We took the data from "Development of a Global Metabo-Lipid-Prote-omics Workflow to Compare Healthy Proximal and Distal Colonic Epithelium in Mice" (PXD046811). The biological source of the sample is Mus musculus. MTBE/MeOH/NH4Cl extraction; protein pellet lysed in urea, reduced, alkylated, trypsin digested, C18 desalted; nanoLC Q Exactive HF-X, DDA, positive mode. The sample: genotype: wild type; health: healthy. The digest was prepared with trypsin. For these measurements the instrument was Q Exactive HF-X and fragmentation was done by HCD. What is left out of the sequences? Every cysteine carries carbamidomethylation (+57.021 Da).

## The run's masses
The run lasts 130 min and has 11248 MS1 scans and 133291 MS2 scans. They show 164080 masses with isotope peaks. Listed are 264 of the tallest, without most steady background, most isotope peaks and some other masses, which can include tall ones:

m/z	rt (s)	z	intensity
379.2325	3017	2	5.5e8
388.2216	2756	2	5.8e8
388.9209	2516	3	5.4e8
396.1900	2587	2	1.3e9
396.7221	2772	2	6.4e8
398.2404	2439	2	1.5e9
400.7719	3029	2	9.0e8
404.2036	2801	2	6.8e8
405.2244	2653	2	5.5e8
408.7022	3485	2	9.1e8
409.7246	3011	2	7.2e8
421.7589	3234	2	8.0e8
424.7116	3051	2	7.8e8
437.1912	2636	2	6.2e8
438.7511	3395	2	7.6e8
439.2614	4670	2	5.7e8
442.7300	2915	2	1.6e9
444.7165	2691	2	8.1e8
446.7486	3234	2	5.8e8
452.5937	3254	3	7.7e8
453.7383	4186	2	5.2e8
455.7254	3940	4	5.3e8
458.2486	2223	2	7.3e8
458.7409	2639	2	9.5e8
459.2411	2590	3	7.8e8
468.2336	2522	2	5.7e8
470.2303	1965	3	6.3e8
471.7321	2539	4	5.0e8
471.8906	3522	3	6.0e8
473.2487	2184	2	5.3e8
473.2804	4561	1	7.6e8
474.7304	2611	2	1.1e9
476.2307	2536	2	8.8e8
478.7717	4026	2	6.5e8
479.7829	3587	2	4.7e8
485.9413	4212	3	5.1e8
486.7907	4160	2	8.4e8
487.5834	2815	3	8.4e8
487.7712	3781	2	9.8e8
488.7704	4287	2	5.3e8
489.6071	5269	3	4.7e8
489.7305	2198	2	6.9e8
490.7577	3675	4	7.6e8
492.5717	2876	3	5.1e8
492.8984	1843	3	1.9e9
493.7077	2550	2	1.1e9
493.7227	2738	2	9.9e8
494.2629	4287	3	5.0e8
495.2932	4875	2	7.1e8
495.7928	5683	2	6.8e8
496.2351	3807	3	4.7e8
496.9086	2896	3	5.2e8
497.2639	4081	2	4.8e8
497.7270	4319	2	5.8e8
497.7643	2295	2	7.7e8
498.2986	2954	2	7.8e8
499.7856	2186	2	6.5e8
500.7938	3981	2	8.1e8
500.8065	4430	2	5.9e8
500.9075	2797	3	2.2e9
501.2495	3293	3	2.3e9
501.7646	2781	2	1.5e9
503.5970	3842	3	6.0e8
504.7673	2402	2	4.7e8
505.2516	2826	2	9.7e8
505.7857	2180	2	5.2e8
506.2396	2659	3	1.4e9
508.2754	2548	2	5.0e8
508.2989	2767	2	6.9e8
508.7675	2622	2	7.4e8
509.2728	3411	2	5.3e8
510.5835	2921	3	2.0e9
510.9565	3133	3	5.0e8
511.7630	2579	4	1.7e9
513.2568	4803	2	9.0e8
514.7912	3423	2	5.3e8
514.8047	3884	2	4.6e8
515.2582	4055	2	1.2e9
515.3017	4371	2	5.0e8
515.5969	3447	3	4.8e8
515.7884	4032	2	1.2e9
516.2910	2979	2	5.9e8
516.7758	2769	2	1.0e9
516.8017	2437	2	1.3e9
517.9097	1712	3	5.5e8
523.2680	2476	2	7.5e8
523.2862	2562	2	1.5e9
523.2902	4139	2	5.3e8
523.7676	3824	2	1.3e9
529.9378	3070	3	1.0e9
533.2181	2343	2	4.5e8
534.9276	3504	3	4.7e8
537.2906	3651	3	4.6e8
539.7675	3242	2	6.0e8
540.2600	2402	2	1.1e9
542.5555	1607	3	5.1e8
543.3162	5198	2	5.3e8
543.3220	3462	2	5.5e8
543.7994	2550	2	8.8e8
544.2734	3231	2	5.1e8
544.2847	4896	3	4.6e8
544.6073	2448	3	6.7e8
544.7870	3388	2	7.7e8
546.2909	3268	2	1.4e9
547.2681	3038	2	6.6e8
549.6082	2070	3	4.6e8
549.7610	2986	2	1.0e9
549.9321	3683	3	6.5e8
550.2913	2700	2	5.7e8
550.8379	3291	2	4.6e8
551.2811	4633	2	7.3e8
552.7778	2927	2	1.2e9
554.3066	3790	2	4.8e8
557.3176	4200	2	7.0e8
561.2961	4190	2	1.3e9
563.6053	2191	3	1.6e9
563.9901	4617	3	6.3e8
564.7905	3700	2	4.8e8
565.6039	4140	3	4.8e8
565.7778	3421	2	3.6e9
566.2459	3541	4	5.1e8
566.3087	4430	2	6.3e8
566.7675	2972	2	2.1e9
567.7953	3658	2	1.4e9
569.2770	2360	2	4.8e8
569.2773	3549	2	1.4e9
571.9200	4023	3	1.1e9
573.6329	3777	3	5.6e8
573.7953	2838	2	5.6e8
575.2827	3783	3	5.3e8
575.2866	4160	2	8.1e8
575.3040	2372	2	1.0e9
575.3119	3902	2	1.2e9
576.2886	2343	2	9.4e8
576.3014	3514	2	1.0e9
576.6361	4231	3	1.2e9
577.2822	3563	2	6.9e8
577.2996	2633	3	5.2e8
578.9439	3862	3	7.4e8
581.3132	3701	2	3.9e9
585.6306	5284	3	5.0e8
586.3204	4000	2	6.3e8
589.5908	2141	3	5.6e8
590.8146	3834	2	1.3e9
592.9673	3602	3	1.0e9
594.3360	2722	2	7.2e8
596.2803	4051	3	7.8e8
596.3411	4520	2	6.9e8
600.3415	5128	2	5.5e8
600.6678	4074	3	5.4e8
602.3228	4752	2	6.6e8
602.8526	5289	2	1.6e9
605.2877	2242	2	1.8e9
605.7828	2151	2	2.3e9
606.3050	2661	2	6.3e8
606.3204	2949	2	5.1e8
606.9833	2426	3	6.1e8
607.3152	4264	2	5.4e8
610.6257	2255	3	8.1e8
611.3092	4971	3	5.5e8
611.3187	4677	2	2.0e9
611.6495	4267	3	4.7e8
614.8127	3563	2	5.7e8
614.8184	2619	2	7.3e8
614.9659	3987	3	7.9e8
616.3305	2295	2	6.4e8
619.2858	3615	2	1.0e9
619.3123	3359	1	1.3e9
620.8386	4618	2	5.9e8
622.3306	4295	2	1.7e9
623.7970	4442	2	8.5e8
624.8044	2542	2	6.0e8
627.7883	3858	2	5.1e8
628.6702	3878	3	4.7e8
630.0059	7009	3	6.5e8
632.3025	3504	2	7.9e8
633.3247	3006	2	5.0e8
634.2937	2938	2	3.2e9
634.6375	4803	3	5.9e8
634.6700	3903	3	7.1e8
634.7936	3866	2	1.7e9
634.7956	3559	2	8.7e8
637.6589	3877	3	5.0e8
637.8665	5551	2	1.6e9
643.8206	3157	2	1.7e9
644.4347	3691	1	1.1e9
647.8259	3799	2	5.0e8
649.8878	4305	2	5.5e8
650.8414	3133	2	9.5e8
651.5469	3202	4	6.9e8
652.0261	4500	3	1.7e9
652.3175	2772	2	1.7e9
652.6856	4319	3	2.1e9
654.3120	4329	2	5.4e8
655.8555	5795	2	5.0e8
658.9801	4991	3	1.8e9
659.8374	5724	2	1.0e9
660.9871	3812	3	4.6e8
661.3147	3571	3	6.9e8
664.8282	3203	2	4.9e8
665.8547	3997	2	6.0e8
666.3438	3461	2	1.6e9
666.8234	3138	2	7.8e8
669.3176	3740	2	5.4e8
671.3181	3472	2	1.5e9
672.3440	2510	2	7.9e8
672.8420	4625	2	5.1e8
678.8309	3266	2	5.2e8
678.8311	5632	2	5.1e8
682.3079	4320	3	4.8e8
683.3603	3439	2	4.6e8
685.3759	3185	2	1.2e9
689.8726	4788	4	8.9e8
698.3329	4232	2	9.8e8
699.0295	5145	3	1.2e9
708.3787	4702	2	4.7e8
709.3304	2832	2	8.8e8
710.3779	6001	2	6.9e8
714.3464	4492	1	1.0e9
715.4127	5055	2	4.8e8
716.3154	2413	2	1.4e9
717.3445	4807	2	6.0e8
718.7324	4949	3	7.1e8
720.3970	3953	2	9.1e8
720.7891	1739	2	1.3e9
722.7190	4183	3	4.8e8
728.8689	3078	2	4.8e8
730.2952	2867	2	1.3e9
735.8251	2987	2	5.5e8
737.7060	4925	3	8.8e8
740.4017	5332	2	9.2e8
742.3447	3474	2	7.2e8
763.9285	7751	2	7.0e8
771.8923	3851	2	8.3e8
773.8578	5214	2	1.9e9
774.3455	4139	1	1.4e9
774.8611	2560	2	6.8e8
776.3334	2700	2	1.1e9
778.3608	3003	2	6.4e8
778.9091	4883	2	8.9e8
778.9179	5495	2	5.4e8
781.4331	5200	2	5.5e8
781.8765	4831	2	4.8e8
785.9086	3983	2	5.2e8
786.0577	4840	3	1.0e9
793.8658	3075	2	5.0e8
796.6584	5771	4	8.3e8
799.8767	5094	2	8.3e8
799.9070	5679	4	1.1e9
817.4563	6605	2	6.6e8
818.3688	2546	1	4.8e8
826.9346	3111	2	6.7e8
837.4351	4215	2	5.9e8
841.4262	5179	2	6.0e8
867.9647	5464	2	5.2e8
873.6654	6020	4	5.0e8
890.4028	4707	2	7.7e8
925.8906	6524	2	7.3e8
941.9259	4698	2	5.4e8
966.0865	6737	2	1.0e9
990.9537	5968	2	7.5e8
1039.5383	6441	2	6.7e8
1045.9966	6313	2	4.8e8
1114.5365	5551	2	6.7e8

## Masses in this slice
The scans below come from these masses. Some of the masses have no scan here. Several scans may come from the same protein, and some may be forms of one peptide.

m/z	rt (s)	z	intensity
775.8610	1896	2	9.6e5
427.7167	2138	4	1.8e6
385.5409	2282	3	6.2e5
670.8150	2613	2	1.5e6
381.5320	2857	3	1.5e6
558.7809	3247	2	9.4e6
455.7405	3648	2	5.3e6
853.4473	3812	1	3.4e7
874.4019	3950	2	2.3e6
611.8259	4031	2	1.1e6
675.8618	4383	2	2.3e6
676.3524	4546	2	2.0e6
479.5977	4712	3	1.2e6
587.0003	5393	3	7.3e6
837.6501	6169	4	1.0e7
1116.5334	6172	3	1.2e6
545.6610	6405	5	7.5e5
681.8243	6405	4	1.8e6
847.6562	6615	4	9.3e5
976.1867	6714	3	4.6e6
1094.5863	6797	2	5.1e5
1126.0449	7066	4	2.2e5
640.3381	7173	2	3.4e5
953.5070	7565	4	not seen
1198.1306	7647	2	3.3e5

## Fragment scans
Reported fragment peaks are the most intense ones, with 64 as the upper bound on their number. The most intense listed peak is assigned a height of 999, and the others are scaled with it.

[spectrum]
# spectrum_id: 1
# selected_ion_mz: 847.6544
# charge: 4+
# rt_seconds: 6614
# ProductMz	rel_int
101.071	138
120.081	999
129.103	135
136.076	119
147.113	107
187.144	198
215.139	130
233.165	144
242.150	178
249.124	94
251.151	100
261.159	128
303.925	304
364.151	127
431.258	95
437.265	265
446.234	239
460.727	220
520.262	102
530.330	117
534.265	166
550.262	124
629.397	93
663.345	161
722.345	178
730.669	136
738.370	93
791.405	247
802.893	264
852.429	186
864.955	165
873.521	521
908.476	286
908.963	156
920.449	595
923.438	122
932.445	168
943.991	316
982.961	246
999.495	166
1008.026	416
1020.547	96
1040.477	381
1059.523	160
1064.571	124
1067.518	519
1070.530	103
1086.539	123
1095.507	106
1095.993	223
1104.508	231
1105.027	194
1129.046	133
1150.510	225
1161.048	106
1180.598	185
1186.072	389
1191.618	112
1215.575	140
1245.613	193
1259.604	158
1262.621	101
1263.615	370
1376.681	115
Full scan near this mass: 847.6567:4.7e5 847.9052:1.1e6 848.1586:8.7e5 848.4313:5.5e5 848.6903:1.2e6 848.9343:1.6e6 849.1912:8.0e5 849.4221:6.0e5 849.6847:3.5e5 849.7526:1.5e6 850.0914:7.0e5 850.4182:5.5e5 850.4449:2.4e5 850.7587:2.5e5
Best hit: TRYELQEFLQDTCVEFLENHITTQNMK [very high, 99%]
Fragment annotation: Imm-F (120.081), b7 (920.449), b8 (1067.518), y17^2 (1040.477), y13^2 (802.893), b6 (791.405), y16^2 (982.961), y18^2 (1104.508), y18-17^2 (1095.993), b7^2 (460.727), IT-28 internal (187.144), y14^2 (852.429), b9 (1180.598), LQ internal (242.150), y6 (722.345), y15^2 (932.445), b8^2 (534.265), b5 (663.345), FL-28 internal (233.165), y10 (1215.575), Imm-Q (101.071), y1-18 (129.103), IT internal (215.139), FL internal (261.159), b4 (550.262), y9 (1086.539), y15-18^2 (923.438), Imm-Y (136.076), y1 (147.113), y18-18^2 (1095.507), y19^2 (1161.048), y4 (520.262), HI internal (251.151), y12^2 (738.370)

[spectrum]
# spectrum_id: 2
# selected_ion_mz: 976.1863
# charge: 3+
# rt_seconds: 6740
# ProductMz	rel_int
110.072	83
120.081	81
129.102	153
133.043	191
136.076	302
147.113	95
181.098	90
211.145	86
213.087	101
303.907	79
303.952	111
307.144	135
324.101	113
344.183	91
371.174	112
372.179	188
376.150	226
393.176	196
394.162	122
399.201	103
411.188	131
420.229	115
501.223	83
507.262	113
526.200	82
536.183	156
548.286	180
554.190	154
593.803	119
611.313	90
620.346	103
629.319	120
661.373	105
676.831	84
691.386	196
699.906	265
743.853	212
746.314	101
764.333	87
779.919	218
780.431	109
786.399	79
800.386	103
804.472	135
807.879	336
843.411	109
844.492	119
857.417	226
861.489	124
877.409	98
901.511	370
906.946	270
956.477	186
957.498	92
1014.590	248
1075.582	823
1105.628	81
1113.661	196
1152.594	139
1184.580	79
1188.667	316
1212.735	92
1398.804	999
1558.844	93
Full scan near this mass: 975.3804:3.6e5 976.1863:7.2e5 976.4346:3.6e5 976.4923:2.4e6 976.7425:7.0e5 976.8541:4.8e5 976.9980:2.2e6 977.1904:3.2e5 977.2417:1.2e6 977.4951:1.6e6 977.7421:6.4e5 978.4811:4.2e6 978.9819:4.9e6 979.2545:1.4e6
Best hit: TDLEK[Carbamyl]PSITGHMFDVVVIGGGISGLAAAK [very low, 35%]
Fragment annotation: y11 (901.511), y12 (1014.590), y13 (1113.661), y1-18 (129.102), b5-17^2 (307.144), y10 (844.492), y1 (147.113), y14 (1212.735), Imm-H (110.072), Imm-F (120.081)

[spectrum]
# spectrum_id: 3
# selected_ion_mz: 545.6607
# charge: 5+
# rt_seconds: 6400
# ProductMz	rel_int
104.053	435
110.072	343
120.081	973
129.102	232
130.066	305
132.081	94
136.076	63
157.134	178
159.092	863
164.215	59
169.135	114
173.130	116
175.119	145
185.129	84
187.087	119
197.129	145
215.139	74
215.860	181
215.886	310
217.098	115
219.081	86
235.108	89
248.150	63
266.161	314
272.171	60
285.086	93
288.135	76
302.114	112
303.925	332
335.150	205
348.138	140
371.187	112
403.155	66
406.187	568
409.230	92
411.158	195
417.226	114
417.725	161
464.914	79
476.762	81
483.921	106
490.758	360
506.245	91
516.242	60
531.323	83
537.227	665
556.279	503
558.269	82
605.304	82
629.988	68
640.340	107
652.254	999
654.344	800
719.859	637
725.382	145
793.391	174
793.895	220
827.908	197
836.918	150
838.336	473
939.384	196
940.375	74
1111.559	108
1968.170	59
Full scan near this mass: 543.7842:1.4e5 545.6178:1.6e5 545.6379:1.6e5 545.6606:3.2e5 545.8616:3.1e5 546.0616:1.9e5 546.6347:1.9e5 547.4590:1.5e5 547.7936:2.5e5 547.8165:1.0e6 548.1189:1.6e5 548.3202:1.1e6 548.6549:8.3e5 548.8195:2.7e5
Best hit: HKPFVSHFMPVMFSLTWDMACR [very high, 99%]
Fragment annotation: y5 (652.254), Imm-F (120.081), Imm-W (159.092), b11^2 (654.344), y4 (537.227), b12^2 (719.859), y3 (406.187), b9^2 (556.279), y6 (838.336), Imm-M (104.053), b8^2 (490.758), Imm-H (110.072), b2 (266.161), b13^2 13C (793.895), y2 (335.150), b14-18^2 (827.908), y7 (939.384), y6-17^2 (411.158), b13^2 (793.391), b14^2 (836.918), y1 (175.119), PV internal (197.129), FS-18 internal (217.098), b7^2 (417.226), PV-28 internal (169.135), b9^3 (371.187), WD internal (302.114), b9 (1111.559), FS internal (235.108), b14^3 (558.269), TW internal (288.135), LT internal (215.139), b2-18 (248.150), LTWD internal (516.242)

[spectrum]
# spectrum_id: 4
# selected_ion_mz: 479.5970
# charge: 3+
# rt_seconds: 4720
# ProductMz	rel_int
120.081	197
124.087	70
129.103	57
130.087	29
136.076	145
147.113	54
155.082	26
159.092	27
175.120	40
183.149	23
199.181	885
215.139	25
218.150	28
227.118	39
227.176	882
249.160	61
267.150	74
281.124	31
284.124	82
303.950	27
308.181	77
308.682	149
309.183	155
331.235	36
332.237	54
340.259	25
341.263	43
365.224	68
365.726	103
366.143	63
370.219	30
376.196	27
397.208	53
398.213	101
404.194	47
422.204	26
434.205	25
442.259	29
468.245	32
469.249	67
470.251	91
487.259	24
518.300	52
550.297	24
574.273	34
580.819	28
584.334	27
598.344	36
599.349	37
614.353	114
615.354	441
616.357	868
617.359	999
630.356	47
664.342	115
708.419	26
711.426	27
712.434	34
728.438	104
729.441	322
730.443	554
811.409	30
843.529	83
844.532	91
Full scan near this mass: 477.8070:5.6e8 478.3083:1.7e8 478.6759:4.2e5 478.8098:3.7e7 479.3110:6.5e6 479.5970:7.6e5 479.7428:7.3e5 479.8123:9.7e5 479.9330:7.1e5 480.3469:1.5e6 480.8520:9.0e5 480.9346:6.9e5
Best hit: YLLQDTWLEKK [high, 90%]
Fragment annotation: Imm-Y (136.076), a2 (249.160), y1-18 (129.103), y1 (147.113), b4 (518.300), y1-17 (130.087), y9^2 (580.819), Imm-W (159.092)

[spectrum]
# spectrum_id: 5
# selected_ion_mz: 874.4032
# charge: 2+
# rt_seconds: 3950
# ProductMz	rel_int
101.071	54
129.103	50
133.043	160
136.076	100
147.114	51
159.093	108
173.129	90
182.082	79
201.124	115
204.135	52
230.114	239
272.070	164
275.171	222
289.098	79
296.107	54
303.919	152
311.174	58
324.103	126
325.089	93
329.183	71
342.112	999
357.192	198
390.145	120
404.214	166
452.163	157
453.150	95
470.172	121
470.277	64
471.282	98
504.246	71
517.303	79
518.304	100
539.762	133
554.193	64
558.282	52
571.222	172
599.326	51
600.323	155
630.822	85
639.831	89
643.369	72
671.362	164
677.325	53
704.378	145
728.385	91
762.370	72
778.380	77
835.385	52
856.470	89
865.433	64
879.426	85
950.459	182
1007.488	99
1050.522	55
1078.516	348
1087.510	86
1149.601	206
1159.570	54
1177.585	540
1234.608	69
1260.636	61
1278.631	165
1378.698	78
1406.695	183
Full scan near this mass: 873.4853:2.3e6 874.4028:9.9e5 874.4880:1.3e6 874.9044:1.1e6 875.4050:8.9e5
Best hit: EYRDLTTAGAVTQCY [very high, 99%]
Fragment annotation: y2 (342.112), b11 (1177.585), b10 (1078.516), TQ internal (230.114), b13 (1406.695), b8 (950.459), y4 (571.222), b12 (1278.631), Imm-C(cam) (133.043), y3-18 (452.163), b10^2 (539.762), y2-18 (324.103), y3 (470.172), TQC internal (390.145), VT internal (201.124), Imm-Y (136.076), b9 (1007.488), y3-17 (453.150), VT-28 internal (173.129), b12^2 (639.831), b12-18^2 (630.822), b7 (879.426), y1 (182.082), QC internal (289.098), a13 (1378.698), b6 (778.380), VTQ internal (329.183), b9^2 (504.246), y4-17 (554.193), b12-18 (1260.636), VTQ-18 internal (311.174), a10 (1050.522), b11-18 (1159.570), Imm-Q (101.071), b5 (677.325)

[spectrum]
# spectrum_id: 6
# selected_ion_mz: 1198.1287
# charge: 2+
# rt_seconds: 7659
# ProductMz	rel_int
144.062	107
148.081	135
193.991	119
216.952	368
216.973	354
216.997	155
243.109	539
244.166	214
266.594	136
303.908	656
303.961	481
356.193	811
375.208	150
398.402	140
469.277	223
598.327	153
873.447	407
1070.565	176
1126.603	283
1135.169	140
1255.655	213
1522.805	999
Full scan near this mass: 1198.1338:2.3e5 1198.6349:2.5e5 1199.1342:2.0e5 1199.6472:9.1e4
Best hit: NQLLEQFPGIEPWLNQIMPK [high, 90%]
Fragment annotation: y13 (1522.805), b3 (356.193), b2 (243.109), b7 (873.447), y9 (1126.603), b4 (469.277), y2 (244.166), y10 (1255.655), b5 (598.327), y3 (375.208)

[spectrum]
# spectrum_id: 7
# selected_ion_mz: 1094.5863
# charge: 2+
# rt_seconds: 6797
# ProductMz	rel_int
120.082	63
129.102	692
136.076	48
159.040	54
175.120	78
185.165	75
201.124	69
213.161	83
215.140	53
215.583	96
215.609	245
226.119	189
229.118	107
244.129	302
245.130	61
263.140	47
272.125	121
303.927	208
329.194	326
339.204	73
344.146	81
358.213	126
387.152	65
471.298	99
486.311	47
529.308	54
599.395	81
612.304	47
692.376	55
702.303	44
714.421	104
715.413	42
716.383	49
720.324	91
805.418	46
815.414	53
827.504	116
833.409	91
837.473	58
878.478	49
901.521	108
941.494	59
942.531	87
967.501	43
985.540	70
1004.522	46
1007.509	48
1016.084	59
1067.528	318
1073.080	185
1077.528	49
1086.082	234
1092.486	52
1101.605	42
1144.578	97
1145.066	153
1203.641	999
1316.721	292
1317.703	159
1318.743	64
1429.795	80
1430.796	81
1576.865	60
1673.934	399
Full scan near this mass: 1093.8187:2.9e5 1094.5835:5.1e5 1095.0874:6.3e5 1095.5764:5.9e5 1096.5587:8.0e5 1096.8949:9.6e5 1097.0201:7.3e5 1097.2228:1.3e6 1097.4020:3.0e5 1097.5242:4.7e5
Best hit: [Carbamyl]-DLDKPFLLPVESVYSIPGR [moderate, 80%]
Fragment annotation: y11 (1203.641), y15 (1673.934), y3 (329.194), a2 (244.129), y12 (1316.721), p-17^2 (1086.082), PFL internal (358.213), b2 (272.125), y16^2 (901.521), LD internal (229.118), PFLL internal (471.298), y13 13C (1430.796), y13 (1429.795), y1 (175.120), b8 (985.540), SI internal (201.124), b3 (387.152), Imm-F (120.082), PF internal (245.130), y14 (1576.865), y15^2 (837.473), y6 (692.376), b1 (159.040), y5 (529.308), y8 (878.478), Imm-Y (136.076), y9 (1007.509), KPFL internal (486.311), VY internal (263.140), b5 (612.304), y13^2 (715.413)

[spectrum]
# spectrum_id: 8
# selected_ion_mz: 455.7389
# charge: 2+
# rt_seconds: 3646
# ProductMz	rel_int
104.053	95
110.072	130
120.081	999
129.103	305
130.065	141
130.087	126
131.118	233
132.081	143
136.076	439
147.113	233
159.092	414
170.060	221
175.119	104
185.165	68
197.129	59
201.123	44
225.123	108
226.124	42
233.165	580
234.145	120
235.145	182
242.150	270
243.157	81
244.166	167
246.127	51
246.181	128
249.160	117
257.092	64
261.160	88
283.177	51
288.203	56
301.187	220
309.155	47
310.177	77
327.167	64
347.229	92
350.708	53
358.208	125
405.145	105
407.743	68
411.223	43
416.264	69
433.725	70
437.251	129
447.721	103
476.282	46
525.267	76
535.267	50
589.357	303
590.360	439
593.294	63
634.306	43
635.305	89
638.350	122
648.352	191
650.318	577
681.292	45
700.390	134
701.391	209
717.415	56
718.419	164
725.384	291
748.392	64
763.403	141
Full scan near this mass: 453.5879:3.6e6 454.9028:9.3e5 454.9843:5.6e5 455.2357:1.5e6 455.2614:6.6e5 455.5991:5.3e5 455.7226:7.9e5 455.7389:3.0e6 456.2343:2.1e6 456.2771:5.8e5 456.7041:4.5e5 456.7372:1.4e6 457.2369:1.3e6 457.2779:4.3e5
Best hit: FLGSMEVK [very high, 99%]
Fragment annotation: Imm-F (120.081), a2 (233.165), y6 (650.318), y1-18 (129.103), y1 (147.113), y7 (763.403), y2 (246.181), y1-17 (130.087), GSME internal (405.145), Imm-M (104.053), b2 (261.160), y5 (593.294)

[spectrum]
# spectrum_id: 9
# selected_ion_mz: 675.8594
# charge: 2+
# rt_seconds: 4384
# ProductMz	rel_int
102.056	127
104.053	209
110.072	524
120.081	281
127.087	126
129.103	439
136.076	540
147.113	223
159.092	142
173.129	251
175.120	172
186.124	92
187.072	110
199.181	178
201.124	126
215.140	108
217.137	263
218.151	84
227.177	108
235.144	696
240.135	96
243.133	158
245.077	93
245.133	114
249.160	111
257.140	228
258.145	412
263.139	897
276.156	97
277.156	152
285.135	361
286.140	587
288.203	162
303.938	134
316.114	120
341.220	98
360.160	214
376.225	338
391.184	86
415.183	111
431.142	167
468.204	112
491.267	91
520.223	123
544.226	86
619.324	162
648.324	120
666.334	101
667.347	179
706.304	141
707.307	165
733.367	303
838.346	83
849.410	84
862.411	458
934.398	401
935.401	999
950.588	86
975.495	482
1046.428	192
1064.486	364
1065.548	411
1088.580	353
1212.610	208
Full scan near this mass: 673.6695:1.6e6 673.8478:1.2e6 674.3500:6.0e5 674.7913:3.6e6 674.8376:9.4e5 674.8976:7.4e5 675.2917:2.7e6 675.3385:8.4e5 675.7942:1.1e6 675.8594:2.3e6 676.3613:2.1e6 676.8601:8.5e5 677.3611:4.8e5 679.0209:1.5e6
Best hit: VYLLENGACIAK [very high, 99%]
Fragment annotation: b2 (263.139), a2 (235.144), Imm-Y (136.076), y9 (975.495), y8 (862.411), y1-18 (129.103), y10 (1088.580), b3 (376.225), y7 (733.367), y1 (147.113), p-17^2 (667.347), y6 (619.324), Imm-E (102.056), y2-17 (201.124), b2-18 (245.133), y4 (491.267), y2 (218.151)
Probably co-isolated: DGIEPMWEDEK [z=2] - y2 (276.156), b3 (286.140), y3 (391.184), b4 (415.183), y4 (520.223), y5 (706.304), y7 (934.398)

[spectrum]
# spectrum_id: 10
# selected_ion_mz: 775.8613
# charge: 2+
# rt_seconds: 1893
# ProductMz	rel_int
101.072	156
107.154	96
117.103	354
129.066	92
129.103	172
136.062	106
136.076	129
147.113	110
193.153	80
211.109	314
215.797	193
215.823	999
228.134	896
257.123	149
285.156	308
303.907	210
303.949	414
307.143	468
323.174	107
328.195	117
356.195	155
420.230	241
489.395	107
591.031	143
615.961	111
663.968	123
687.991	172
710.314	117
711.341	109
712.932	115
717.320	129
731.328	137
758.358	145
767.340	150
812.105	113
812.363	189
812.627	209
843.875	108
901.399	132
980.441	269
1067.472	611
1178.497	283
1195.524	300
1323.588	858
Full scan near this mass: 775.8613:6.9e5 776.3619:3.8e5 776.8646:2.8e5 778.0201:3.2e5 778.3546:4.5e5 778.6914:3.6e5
Best hit: VQGAQSSDQTEICK [very high, 99%]
Fragment annotation: b2 (228.134), y12 (1323.588), y9 (1067.472), y2 (307.143), b2-17 (211.109), b3 (285.156), y10 (1195.524), y10-17 (1178.497), y8 (980.441), y3 (420.230), y1-18 (129.103), Imm-Q (101.072), b4 (356.195), p-17^2 (767.340), QGA internal (257.123), b9 (901.399), y13-18^2 (717.320), a4 (328.195), y1 (147.113), GA internal (129.066)

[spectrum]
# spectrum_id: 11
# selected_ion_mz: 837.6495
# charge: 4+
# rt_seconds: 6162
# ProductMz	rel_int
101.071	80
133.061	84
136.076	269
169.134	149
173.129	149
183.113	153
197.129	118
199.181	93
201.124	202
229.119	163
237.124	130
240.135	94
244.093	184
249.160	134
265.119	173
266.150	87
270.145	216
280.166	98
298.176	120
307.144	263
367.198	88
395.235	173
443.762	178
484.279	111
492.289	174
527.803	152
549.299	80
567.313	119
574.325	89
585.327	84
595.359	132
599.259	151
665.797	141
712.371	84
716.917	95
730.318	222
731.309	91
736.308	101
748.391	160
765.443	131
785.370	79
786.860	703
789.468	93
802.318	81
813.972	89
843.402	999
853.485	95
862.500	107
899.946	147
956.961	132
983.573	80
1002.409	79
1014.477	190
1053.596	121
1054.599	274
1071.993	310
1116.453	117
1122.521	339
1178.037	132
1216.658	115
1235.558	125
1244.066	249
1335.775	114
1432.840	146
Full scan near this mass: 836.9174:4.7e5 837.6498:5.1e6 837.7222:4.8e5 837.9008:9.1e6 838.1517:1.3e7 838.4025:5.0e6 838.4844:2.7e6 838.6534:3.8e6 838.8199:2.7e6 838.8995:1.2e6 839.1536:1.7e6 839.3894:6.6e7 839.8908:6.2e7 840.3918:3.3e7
Best hit: LSSPVTYIDQTDDNIIIETLNHEHYECK [very high, 99%]
Fragment annotation: y13^2 (843.402), y12^2 (786.860), y18^2 (1122.521), y17^2 (1071.993), Imm-Y (136.076), y2 (307.144), y20^2 (1244.066), y11^2 (730.318), b3-18 (270.145), b2 (201.124), y16^2 (1014.477), DQ internal (244.093), TY internal (265.119), ID internal (229.119), b7 (748.391), b2-18 (183.113), PV-28 internal (169.134), a2 (173.129), y14^2 (899.946), y10^2 (665.797), y19-17^2 (1178.037), y15^2 (956.961), TY-28 internal (237.124), y20-17^2 (1235.558), PVT internal (298.176), b6-18 (567.313), PV internal (197.129), y8 (1116.453), b5 (484.279), y5 (736.308), PVT-18 internal (280.166), PVTYI internal (574.325), b4-18 (367.198), b6 (585.327), Imm-Q (101.071), y7 (1002.409)
Probably co-isolated: KAGVPAAPPPPPPPLAPPLIMENLK [z=3] - b7 (595.359), b9 (789.468), b11 (983.573), y9 (1054.599), y12 (1335.775)

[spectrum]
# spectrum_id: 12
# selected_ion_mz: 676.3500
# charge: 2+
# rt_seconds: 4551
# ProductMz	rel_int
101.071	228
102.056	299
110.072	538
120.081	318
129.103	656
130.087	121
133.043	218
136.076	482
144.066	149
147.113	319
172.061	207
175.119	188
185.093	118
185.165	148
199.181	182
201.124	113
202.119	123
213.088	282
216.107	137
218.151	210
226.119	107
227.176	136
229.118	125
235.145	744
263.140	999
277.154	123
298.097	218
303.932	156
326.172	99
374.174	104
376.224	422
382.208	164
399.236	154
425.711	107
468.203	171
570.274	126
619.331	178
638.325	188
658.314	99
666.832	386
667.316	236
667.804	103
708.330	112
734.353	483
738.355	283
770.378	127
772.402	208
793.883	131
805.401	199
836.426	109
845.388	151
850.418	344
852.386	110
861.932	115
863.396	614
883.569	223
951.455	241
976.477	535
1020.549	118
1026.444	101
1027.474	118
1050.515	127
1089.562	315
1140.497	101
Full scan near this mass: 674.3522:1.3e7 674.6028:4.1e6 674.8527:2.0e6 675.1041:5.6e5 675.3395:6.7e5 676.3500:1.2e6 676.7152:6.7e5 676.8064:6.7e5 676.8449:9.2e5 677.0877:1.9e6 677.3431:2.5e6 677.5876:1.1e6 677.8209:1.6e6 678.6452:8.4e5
Compared with scan 9, the neutral mass is about 0.98 Da heavier. Shared peaks include scan 9's b2, b3, y1 and y2. Moved by the same mass: scan 9's y7 to 734.353, y8 to 863.396, y9 to 976.477, y10 to 1089.562.
Best hit: VYLLEN[Deamidated]GACIAK [very high, 99%]
Fragment annotation: b2 (263.140), a2 (235.145), y1-18 (129.103), y8 (863.396), y9 (976.477), y7 (734.353), Imm-Y (136.076), b3 (376.224), y1 (147.113), y10 (1089.562), Imm-E (102.056), Imm-C(cam) (133.043), y2 (218.151), y8-18 (845.388), y1-17 (130.087), y2-17 (201.124)

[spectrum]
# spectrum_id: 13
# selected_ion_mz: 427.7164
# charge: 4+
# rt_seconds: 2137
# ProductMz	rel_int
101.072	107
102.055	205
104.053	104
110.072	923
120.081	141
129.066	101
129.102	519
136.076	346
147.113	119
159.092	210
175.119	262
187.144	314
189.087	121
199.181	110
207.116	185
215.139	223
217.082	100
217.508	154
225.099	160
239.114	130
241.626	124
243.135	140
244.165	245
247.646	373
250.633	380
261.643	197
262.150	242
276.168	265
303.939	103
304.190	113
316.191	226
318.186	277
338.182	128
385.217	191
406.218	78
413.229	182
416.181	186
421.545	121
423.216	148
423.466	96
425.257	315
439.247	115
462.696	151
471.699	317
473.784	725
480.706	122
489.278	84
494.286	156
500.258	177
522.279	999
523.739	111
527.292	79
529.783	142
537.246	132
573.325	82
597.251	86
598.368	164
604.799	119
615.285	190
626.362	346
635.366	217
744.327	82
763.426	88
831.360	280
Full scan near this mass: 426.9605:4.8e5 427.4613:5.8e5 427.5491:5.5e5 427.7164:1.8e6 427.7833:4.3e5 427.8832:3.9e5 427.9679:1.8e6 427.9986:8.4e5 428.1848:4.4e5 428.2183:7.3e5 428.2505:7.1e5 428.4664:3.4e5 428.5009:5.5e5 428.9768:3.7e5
Best hit: LRDHLLESEDSHTR [very high, 99%]
Fragment annotation: b4 (522.279), Imm-H (110.072), y4^2 (250.633), y8-18^2 (471.699), y7 (831.360), b5^2 (318.186), y2 (276.168), y1 (175.119), LE-28 internal (215.139), b5 (635.366), Imm-E (102.055), b4^2 (261.643), b3 (385.217), y5 (615.285), y7^2 (416.181), y3^2 (207.116), y3 (413.229), y4 (500.258), SH internal (225.099), a4 (494.286), p-18^4 (423.216), LE internal (243.135), y9^2 (537.246), HT internal (239.114), y4-18^2 (241.626), y8^2 (480.706), ES-28 internal (189.087), b10^2 (604.799), b7^2 (439.247), ES internal (217.082), p-18^4 13C (423.466), y6 (744.327)

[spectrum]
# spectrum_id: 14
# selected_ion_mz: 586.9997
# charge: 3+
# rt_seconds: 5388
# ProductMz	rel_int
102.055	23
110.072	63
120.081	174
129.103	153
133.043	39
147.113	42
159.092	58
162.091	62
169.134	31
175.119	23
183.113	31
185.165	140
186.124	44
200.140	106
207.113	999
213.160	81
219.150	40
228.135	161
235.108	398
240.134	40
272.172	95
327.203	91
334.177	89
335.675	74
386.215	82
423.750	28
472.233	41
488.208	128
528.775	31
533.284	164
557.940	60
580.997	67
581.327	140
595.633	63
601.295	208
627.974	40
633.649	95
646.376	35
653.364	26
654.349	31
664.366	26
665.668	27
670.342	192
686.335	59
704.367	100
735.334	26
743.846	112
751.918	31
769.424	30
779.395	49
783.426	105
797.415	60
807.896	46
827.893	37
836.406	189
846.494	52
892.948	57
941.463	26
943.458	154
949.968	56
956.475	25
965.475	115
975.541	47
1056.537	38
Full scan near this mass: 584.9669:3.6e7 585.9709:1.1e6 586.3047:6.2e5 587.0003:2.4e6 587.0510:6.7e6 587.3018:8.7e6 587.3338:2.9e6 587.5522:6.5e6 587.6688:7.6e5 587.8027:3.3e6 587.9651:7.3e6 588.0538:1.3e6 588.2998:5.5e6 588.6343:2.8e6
Best hit: QKVDSLLESLEKIEK [high, 90%]
Fragment annotation: b2-18^2 (120.081), y1-18 (129.103), p-17^3 (581.327), p-18^3 (580.997), y7 (846.494), y8 (975.541), y1 (147.113), b2-17 (240.134), y5 (646.376), b6-17 (654.349), y13^2 (751.918), y7^2 (423.750), b6-18 (653.364), Imm-E (102.055)
Probably co-isolated: SFVLNLGKDSNNLCLHFNPR [z=4] - y1 (175.119), b2 (235.108), y2 (272.172), b3 (334.177), y3 (386.215), y4 (533.284), y5 (670.342), y6 (783.426), y7 (943.458), y8 (1056.537)

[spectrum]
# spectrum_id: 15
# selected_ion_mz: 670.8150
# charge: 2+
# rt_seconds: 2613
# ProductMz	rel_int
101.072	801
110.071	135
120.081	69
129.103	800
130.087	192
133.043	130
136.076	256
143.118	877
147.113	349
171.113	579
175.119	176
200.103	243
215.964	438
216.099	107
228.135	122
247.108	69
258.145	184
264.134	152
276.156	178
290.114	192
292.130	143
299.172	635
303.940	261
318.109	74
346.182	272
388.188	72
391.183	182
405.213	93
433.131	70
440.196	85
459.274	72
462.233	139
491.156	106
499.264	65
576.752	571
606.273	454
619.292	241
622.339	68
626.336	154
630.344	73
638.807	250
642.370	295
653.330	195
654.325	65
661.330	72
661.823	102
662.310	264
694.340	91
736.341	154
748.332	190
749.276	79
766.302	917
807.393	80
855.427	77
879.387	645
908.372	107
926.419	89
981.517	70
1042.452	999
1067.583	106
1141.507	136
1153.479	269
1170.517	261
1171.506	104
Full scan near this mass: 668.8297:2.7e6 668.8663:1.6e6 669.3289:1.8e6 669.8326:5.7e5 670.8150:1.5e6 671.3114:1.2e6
Best hit: AVQYLCSQDEK [very high, 99%]
Fragment annotation: y8 (1042.452), y6 (766.302), a2 (143.118), Imm-Q (101.072), y1-18 (129.103), y7 (879.387), b3 (299.172), b2 (171.113), y9-18^2 (576.752), y5 (606.273), y1 (147.113), y9-17 (1153.479), y9 (1170.517), Imm-Y (136.076), y1-17 (130.087), y2-18 (258.145), y3 (391.183), y2 (276.156), QY-28 internal (264.134), QY internal (292.130), b4 (462.233), Imm-C(cam) (133.043), VQ internal (228.135), SQ internal (216.099), CSQD internal (491.156), QYL internal (405.213), y7^2 (440.196), y6-17 (749.276)

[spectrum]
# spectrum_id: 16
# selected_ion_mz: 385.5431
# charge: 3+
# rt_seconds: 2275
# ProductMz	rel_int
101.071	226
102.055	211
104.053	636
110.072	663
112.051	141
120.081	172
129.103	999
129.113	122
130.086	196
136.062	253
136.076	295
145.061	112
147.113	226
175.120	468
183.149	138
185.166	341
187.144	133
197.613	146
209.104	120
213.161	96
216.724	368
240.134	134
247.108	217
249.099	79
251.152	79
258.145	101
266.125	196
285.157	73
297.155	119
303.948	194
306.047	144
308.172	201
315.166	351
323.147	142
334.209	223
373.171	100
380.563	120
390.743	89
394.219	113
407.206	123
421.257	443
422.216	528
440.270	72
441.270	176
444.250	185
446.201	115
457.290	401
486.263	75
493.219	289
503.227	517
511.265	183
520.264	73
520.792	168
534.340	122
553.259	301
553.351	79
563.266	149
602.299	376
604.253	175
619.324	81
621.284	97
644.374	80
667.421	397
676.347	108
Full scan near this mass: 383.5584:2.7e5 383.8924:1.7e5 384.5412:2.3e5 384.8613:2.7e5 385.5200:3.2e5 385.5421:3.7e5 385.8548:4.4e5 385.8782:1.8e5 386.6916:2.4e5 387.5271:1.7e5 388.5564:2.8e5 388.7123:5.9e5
Best hit: HAVLIQASCR [very high, 98%]
Fragment annotation: Imm-H (110.072), y1 (175.120), b4 (421.257), y4 (493.219), Imm-Q (101.071), b3 (308.172), y5-17 (604.253), Imm-R (129.113), b5 (534.340), b2 (209.104), y5 (621.284)

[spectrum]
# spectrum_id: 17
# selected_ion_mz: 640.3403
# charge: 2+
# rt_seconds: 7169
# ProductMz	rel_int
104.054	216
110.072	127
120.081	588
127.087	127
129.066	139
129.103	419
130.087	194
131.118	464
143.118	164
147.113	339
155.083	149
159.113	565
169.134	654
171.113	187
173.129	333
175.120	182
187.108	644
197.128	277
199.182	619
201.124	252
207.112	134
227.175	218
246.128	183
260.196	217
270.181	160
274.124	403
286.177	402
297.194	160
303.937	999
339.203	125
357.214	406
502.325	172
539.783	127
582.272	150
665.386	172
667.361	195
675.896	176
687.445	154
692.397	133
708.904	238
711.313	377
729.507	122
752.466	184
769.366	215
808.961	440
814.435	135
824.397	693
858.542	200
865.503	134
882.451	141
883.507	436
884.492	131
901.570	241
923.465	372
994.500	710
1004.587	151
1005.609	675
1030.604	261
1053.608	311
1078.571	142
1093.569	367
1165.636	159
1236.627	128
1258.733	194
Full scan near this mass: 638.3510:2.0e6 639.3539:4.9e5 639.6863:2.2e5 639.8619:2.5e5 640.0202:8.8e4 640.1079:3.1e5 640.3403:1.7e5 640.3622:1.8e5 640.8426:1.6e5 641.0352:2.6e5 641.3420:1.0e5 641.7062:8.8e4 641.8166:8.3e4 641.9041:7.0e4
Best hit: SVVAVLEEFMR [very high, 99%]
Fragment annotation: y8 (994.500), y6 (824.397), b2 (187.108), Imm-F (120.081), a2 (159.113), b4 (357.214), b3 (286.177), y5 (711.313), y7 (923.465), y9 (1093.569), Imm-M (104.054), y1 (175.120), VVA internal (270.181), y4 (582.272), b4-18 (339.203)
Probably co-isolated: AGPVLSVSHGMGIPSIGIMLHELIK [z=4] - b2 (129.066), y1 (147.113), y2 (260.196), y4 (502.325), y6 (752.466), y7 (883.507), y9 (1053.608)

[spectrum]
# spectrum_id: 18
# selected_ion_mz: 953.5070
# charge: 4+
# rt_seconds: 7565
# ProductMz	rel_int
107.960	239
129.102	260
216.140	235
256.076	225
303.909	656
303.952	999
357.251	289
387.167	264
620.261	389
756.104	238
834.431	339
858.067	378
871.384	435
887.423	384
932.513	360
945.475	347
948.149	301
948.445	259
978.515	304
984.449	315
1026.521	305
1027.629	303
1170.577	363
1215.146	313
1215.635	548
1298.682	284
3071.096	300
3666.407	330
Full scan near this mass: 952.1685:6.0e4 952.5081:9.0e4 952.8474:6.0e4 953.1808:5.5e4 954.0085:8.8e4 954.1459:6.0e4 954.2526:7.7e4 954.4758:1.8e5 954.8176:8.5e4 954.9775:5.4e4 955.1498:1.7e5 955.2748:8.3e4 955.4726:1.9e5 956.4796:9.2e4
Best hit: unknown

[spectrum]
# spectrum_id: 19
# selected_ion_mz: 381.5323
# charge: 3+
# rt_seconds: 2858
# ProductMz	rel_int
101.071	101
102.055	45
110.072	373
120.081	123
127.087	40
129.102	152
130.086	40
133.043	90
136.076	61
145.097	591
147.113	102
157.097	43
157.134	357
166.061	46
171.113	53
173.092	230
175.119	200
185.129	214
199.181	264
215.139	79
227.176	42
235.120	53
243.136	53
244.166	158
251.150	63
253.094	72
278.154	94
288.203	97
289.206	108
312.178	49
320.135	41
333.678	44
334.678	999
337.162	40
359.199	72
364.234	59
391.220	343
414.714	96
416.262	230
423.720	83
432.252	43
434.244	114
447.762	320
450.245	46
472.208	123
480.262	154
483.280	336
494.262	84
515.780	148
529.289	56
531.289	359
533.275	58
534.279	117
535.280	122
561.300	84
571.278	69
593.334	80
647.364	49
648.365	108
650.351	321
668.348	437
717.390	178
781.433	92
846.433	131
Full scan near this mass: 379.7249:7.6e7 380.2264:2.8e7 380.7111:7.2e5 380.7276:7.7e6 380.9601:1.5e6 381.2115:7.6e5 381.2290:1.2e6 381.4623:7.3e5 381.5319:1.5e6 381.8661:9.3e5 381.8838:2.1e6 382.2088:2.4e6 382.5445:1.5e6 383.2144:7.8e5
Best hit: QHALCVGVMK [high, 90%]
Fragment annotation: Imm-H (110.072), y1-18 (129.102), y4 (434.244), y1 (147.113), a1 (101.071), y2 (278.154), Imm-C(cam) (133.043), b4 (450.245), b3-17 (320.135), y1-17 (130.086), b3 (337.162)

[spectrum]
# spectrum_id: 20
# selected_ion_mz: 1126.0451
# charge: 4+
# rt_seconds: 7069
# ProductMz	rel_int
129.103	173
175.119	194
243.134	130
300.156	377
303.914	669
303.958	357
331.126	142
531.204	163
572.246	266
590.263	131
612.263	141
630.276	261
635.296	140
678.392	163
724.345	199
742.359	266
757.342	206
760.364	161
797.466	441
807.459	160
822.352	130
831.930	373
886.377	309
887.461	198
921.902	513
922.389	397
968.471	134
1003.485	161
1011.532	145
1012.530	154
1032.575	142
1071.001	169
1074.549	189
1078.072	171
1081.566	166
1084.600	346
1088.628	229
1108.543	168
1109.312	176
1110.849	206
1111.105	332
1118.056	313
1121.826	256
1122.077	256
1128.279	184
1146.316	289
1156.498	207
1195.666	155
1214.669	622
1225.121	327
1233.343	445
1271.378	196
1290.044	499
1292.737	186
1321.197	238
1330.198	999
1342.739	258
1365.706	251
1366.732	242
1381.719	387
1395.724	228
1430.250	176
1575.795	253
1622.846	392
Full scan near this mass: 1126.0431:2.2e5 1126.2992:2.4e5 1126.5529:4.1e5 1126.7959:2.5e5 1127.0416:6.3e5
Best hit: KKDYCGCMIIEDEEAPISITLDDTKPDGSMPAIMGFILAR [high, 90%]
Fragment annotation: y25^2 (1330.198), b15^2 (921.902), y23^2 (1225.121), b14^2 (886.377), y15 (1575.795), y26^2 (1365.706), y25-18^2 (1321.197), y10 (1088.628), b9 (1156.498), b12^2 (757.342), y1 (175.119), y20^2 (1074.549), y27^2 (1430.250), b2^2 (129.103), y7 (807.459), b10^2 (635.296)

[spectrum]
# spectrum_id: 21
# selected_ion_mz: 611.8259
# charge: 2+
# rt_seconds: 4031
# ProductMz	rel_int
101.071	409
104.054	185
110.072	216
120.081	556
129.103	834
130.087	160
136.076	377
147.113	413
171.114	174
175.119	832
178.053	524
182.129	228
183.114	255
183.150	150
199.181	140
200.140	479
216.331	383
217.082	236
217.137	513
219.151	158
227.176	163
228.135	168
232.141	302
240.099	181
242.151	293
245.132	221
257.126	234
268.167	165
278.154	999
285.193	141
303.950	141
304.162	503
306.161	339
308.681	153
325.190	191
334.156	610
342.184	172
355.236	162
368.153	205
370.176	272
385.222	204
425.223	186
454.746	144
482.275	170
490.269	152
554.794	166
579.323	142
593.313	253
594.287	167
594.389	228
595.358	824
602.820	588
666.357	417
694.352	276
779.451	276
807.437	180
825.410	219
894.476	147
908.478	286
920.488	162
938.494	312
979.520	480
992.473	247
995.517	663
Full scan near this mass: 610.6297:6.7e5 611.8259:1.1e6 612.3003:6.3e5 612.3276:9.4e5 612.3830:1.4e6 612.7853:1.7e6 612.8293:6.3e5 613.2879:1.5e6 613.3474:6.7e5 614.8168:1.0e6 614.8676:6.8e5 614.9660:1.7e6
Best hit: QVSELSQLYR [very high, 99%]
Fragment annotation: y1 (175.119), y8 (995.517), p-18^2 (602.820), a2 (200.140), y5 (666.357), a1 (101.071), Imm-Y (136.076), y7 (908.478), y6 (779.451), b2 (228.135), y7^2 (454.746), y4 (579.323)
Probably co-isolated: MLATLFKDER [z=2] - b2 (245.132), y2 (304.162), y5 (694.352), y6 (807.437), b8 (920.488), y8 (979.520)

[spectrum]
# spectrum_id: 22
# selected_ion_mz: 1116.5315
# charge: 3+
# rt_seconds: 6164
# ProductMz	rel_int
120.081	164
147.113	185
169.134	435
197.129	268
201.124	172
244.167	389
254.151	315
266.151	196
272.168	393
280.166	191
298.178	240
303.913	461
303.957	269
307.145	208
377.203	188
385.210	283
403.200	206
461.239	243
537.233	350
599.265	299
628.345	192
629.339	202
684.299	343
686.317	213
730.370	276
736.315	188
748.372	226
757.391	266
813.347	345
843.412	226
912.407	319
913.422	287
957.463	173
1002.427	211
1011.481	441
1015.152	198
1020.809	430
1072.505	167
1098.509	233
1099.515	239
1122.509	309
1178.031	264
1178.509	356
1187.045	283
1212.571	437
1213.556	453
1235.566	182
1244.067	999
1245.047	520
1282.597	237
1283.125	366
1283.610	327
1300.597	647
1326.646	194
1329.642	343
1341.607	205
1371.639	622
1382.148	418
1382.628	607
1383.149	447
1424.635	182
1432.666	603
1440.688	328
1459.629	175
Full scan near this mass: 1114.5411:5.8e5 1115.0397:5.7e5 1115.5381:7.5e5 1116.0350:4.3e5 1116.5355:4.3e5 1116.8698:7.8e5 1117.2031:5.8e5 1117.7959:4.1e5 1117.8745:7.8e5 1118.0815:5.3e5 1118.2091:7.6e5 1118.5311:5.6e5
Same neutral mass as scan 11, in a different charge state and at about the same time. The peaks in common include scan 11's b2, y2, y5, y7, y13^2, y18^2 and y20^2.
Best hit: LSSPVTYIDQTDDNIIIETLNHEHYECK [high, 90%]
Fragment annotation: y20^2 (1244.067), y21^2 (1300.597), y23^2 (1432.666), y22^2 (1382.148), y18^2 (1122.509), b4 (385.210), b7-18 (730.370), y19-17^2 (1178.031), PVTY internal (461.239), PVT internal (298.178), y13^2 (843.412), y7 (1002.427), y2 (307.145), PVT-18 internal (280.166), y5 (736.315), y1 (147.113), y20-17^2 (1235.566), y11 (1459.629), b2 (201.124)

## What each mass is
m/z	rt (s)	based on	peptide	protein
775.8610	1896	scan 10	VQGAQSSDQTEICK	Trip11
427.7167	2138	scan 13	LRDHLLESEDSHTR	Trip11
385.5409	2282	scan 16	HAVLIQASCR	Mocs1
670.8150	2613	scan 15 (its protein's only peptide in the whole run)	AVQYLCSQDEK	Pkp1 (rests on one peptide)
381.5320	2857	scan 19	QHALCVGVMK	Mcts1
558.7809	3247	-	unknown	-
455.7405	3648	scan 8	FLGSMEVK	Appl1
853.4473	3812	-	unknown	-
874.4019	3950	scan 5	EYRDLTTAGAVTQCY	Rpl18a
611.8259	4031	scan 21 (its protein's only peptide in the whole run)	QVSELSQLYR	Rai14 (rests on one peptide)
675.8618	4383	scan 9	VYLLENGACIAK	Rims1
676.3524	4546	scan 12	VYLLEN[Deamidated]GACIAK	Rims1
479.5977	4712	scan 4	YLLQDTWLEKK	Ero1a
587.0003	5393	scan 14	QKVDSLLESLEKIEK	Hnrnpc
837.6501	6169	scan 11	LSSPVTYIDQTDDNIIIETLNHEHYECK	Maoa
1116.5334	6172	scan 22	LSSPVTYIDQTDDNIIIETLNHEHYECK	Maoa
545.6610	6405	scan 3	HKPFVSHFMPVMFSLTWDMACR	Tufm
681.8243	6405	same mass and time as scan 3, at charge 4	HKPFVSHFMPVMFSLTWDMACR	Tufm
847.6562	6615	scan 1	TRYELQEFLQDTCVEFLENHITTQNMK	Procr
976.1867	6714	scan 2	TDLEK[Carbamyl]PSITGHMFDVVVIGGGISGLAAAK (only a guess)	Maoa, if the peptide is right
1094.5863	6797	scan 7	[Carbamyl]-DLDKPFLLPVESVYSIPGR (uncertain)	Tufm, if the peptide is right
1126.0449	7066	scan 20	KKDYCGCMIIEDEEAPISITLDDTKPDGSMPAIMGFILAR	Maoa
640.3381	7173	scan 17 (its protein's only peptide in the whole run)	SVVAVLEEFMR	Protein Njmu-R1 (Q9CYI0) (rests on one peptide)
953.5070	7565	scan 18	unknown	-
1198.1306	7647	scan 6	NQLLEQFPGIEPWLNQIMPK	Mcts1

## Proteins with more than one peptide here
- Scans 6 and 19: 2 peptides of Malignant T-cell-amplified sequence 1 (Mcts1, Q9DB27). These scans cover residues 27-46 and 140-149 of its 181 residues.
- Scans 10 and 13: 2 peptides of Thyroid hormone receptor interactor 11 (Trip11, B2RY51). These scans cover residues 200-213 and 1581-1594 of its 1976 residues.
- Scans 11, 20 and 22: 2 peptides of Amine oxidase [flavin-containing] A (Maoa, Q64133). These scans cover residues 240-267 and 317-356 of its 526 residues. Scan 2 may belong here too.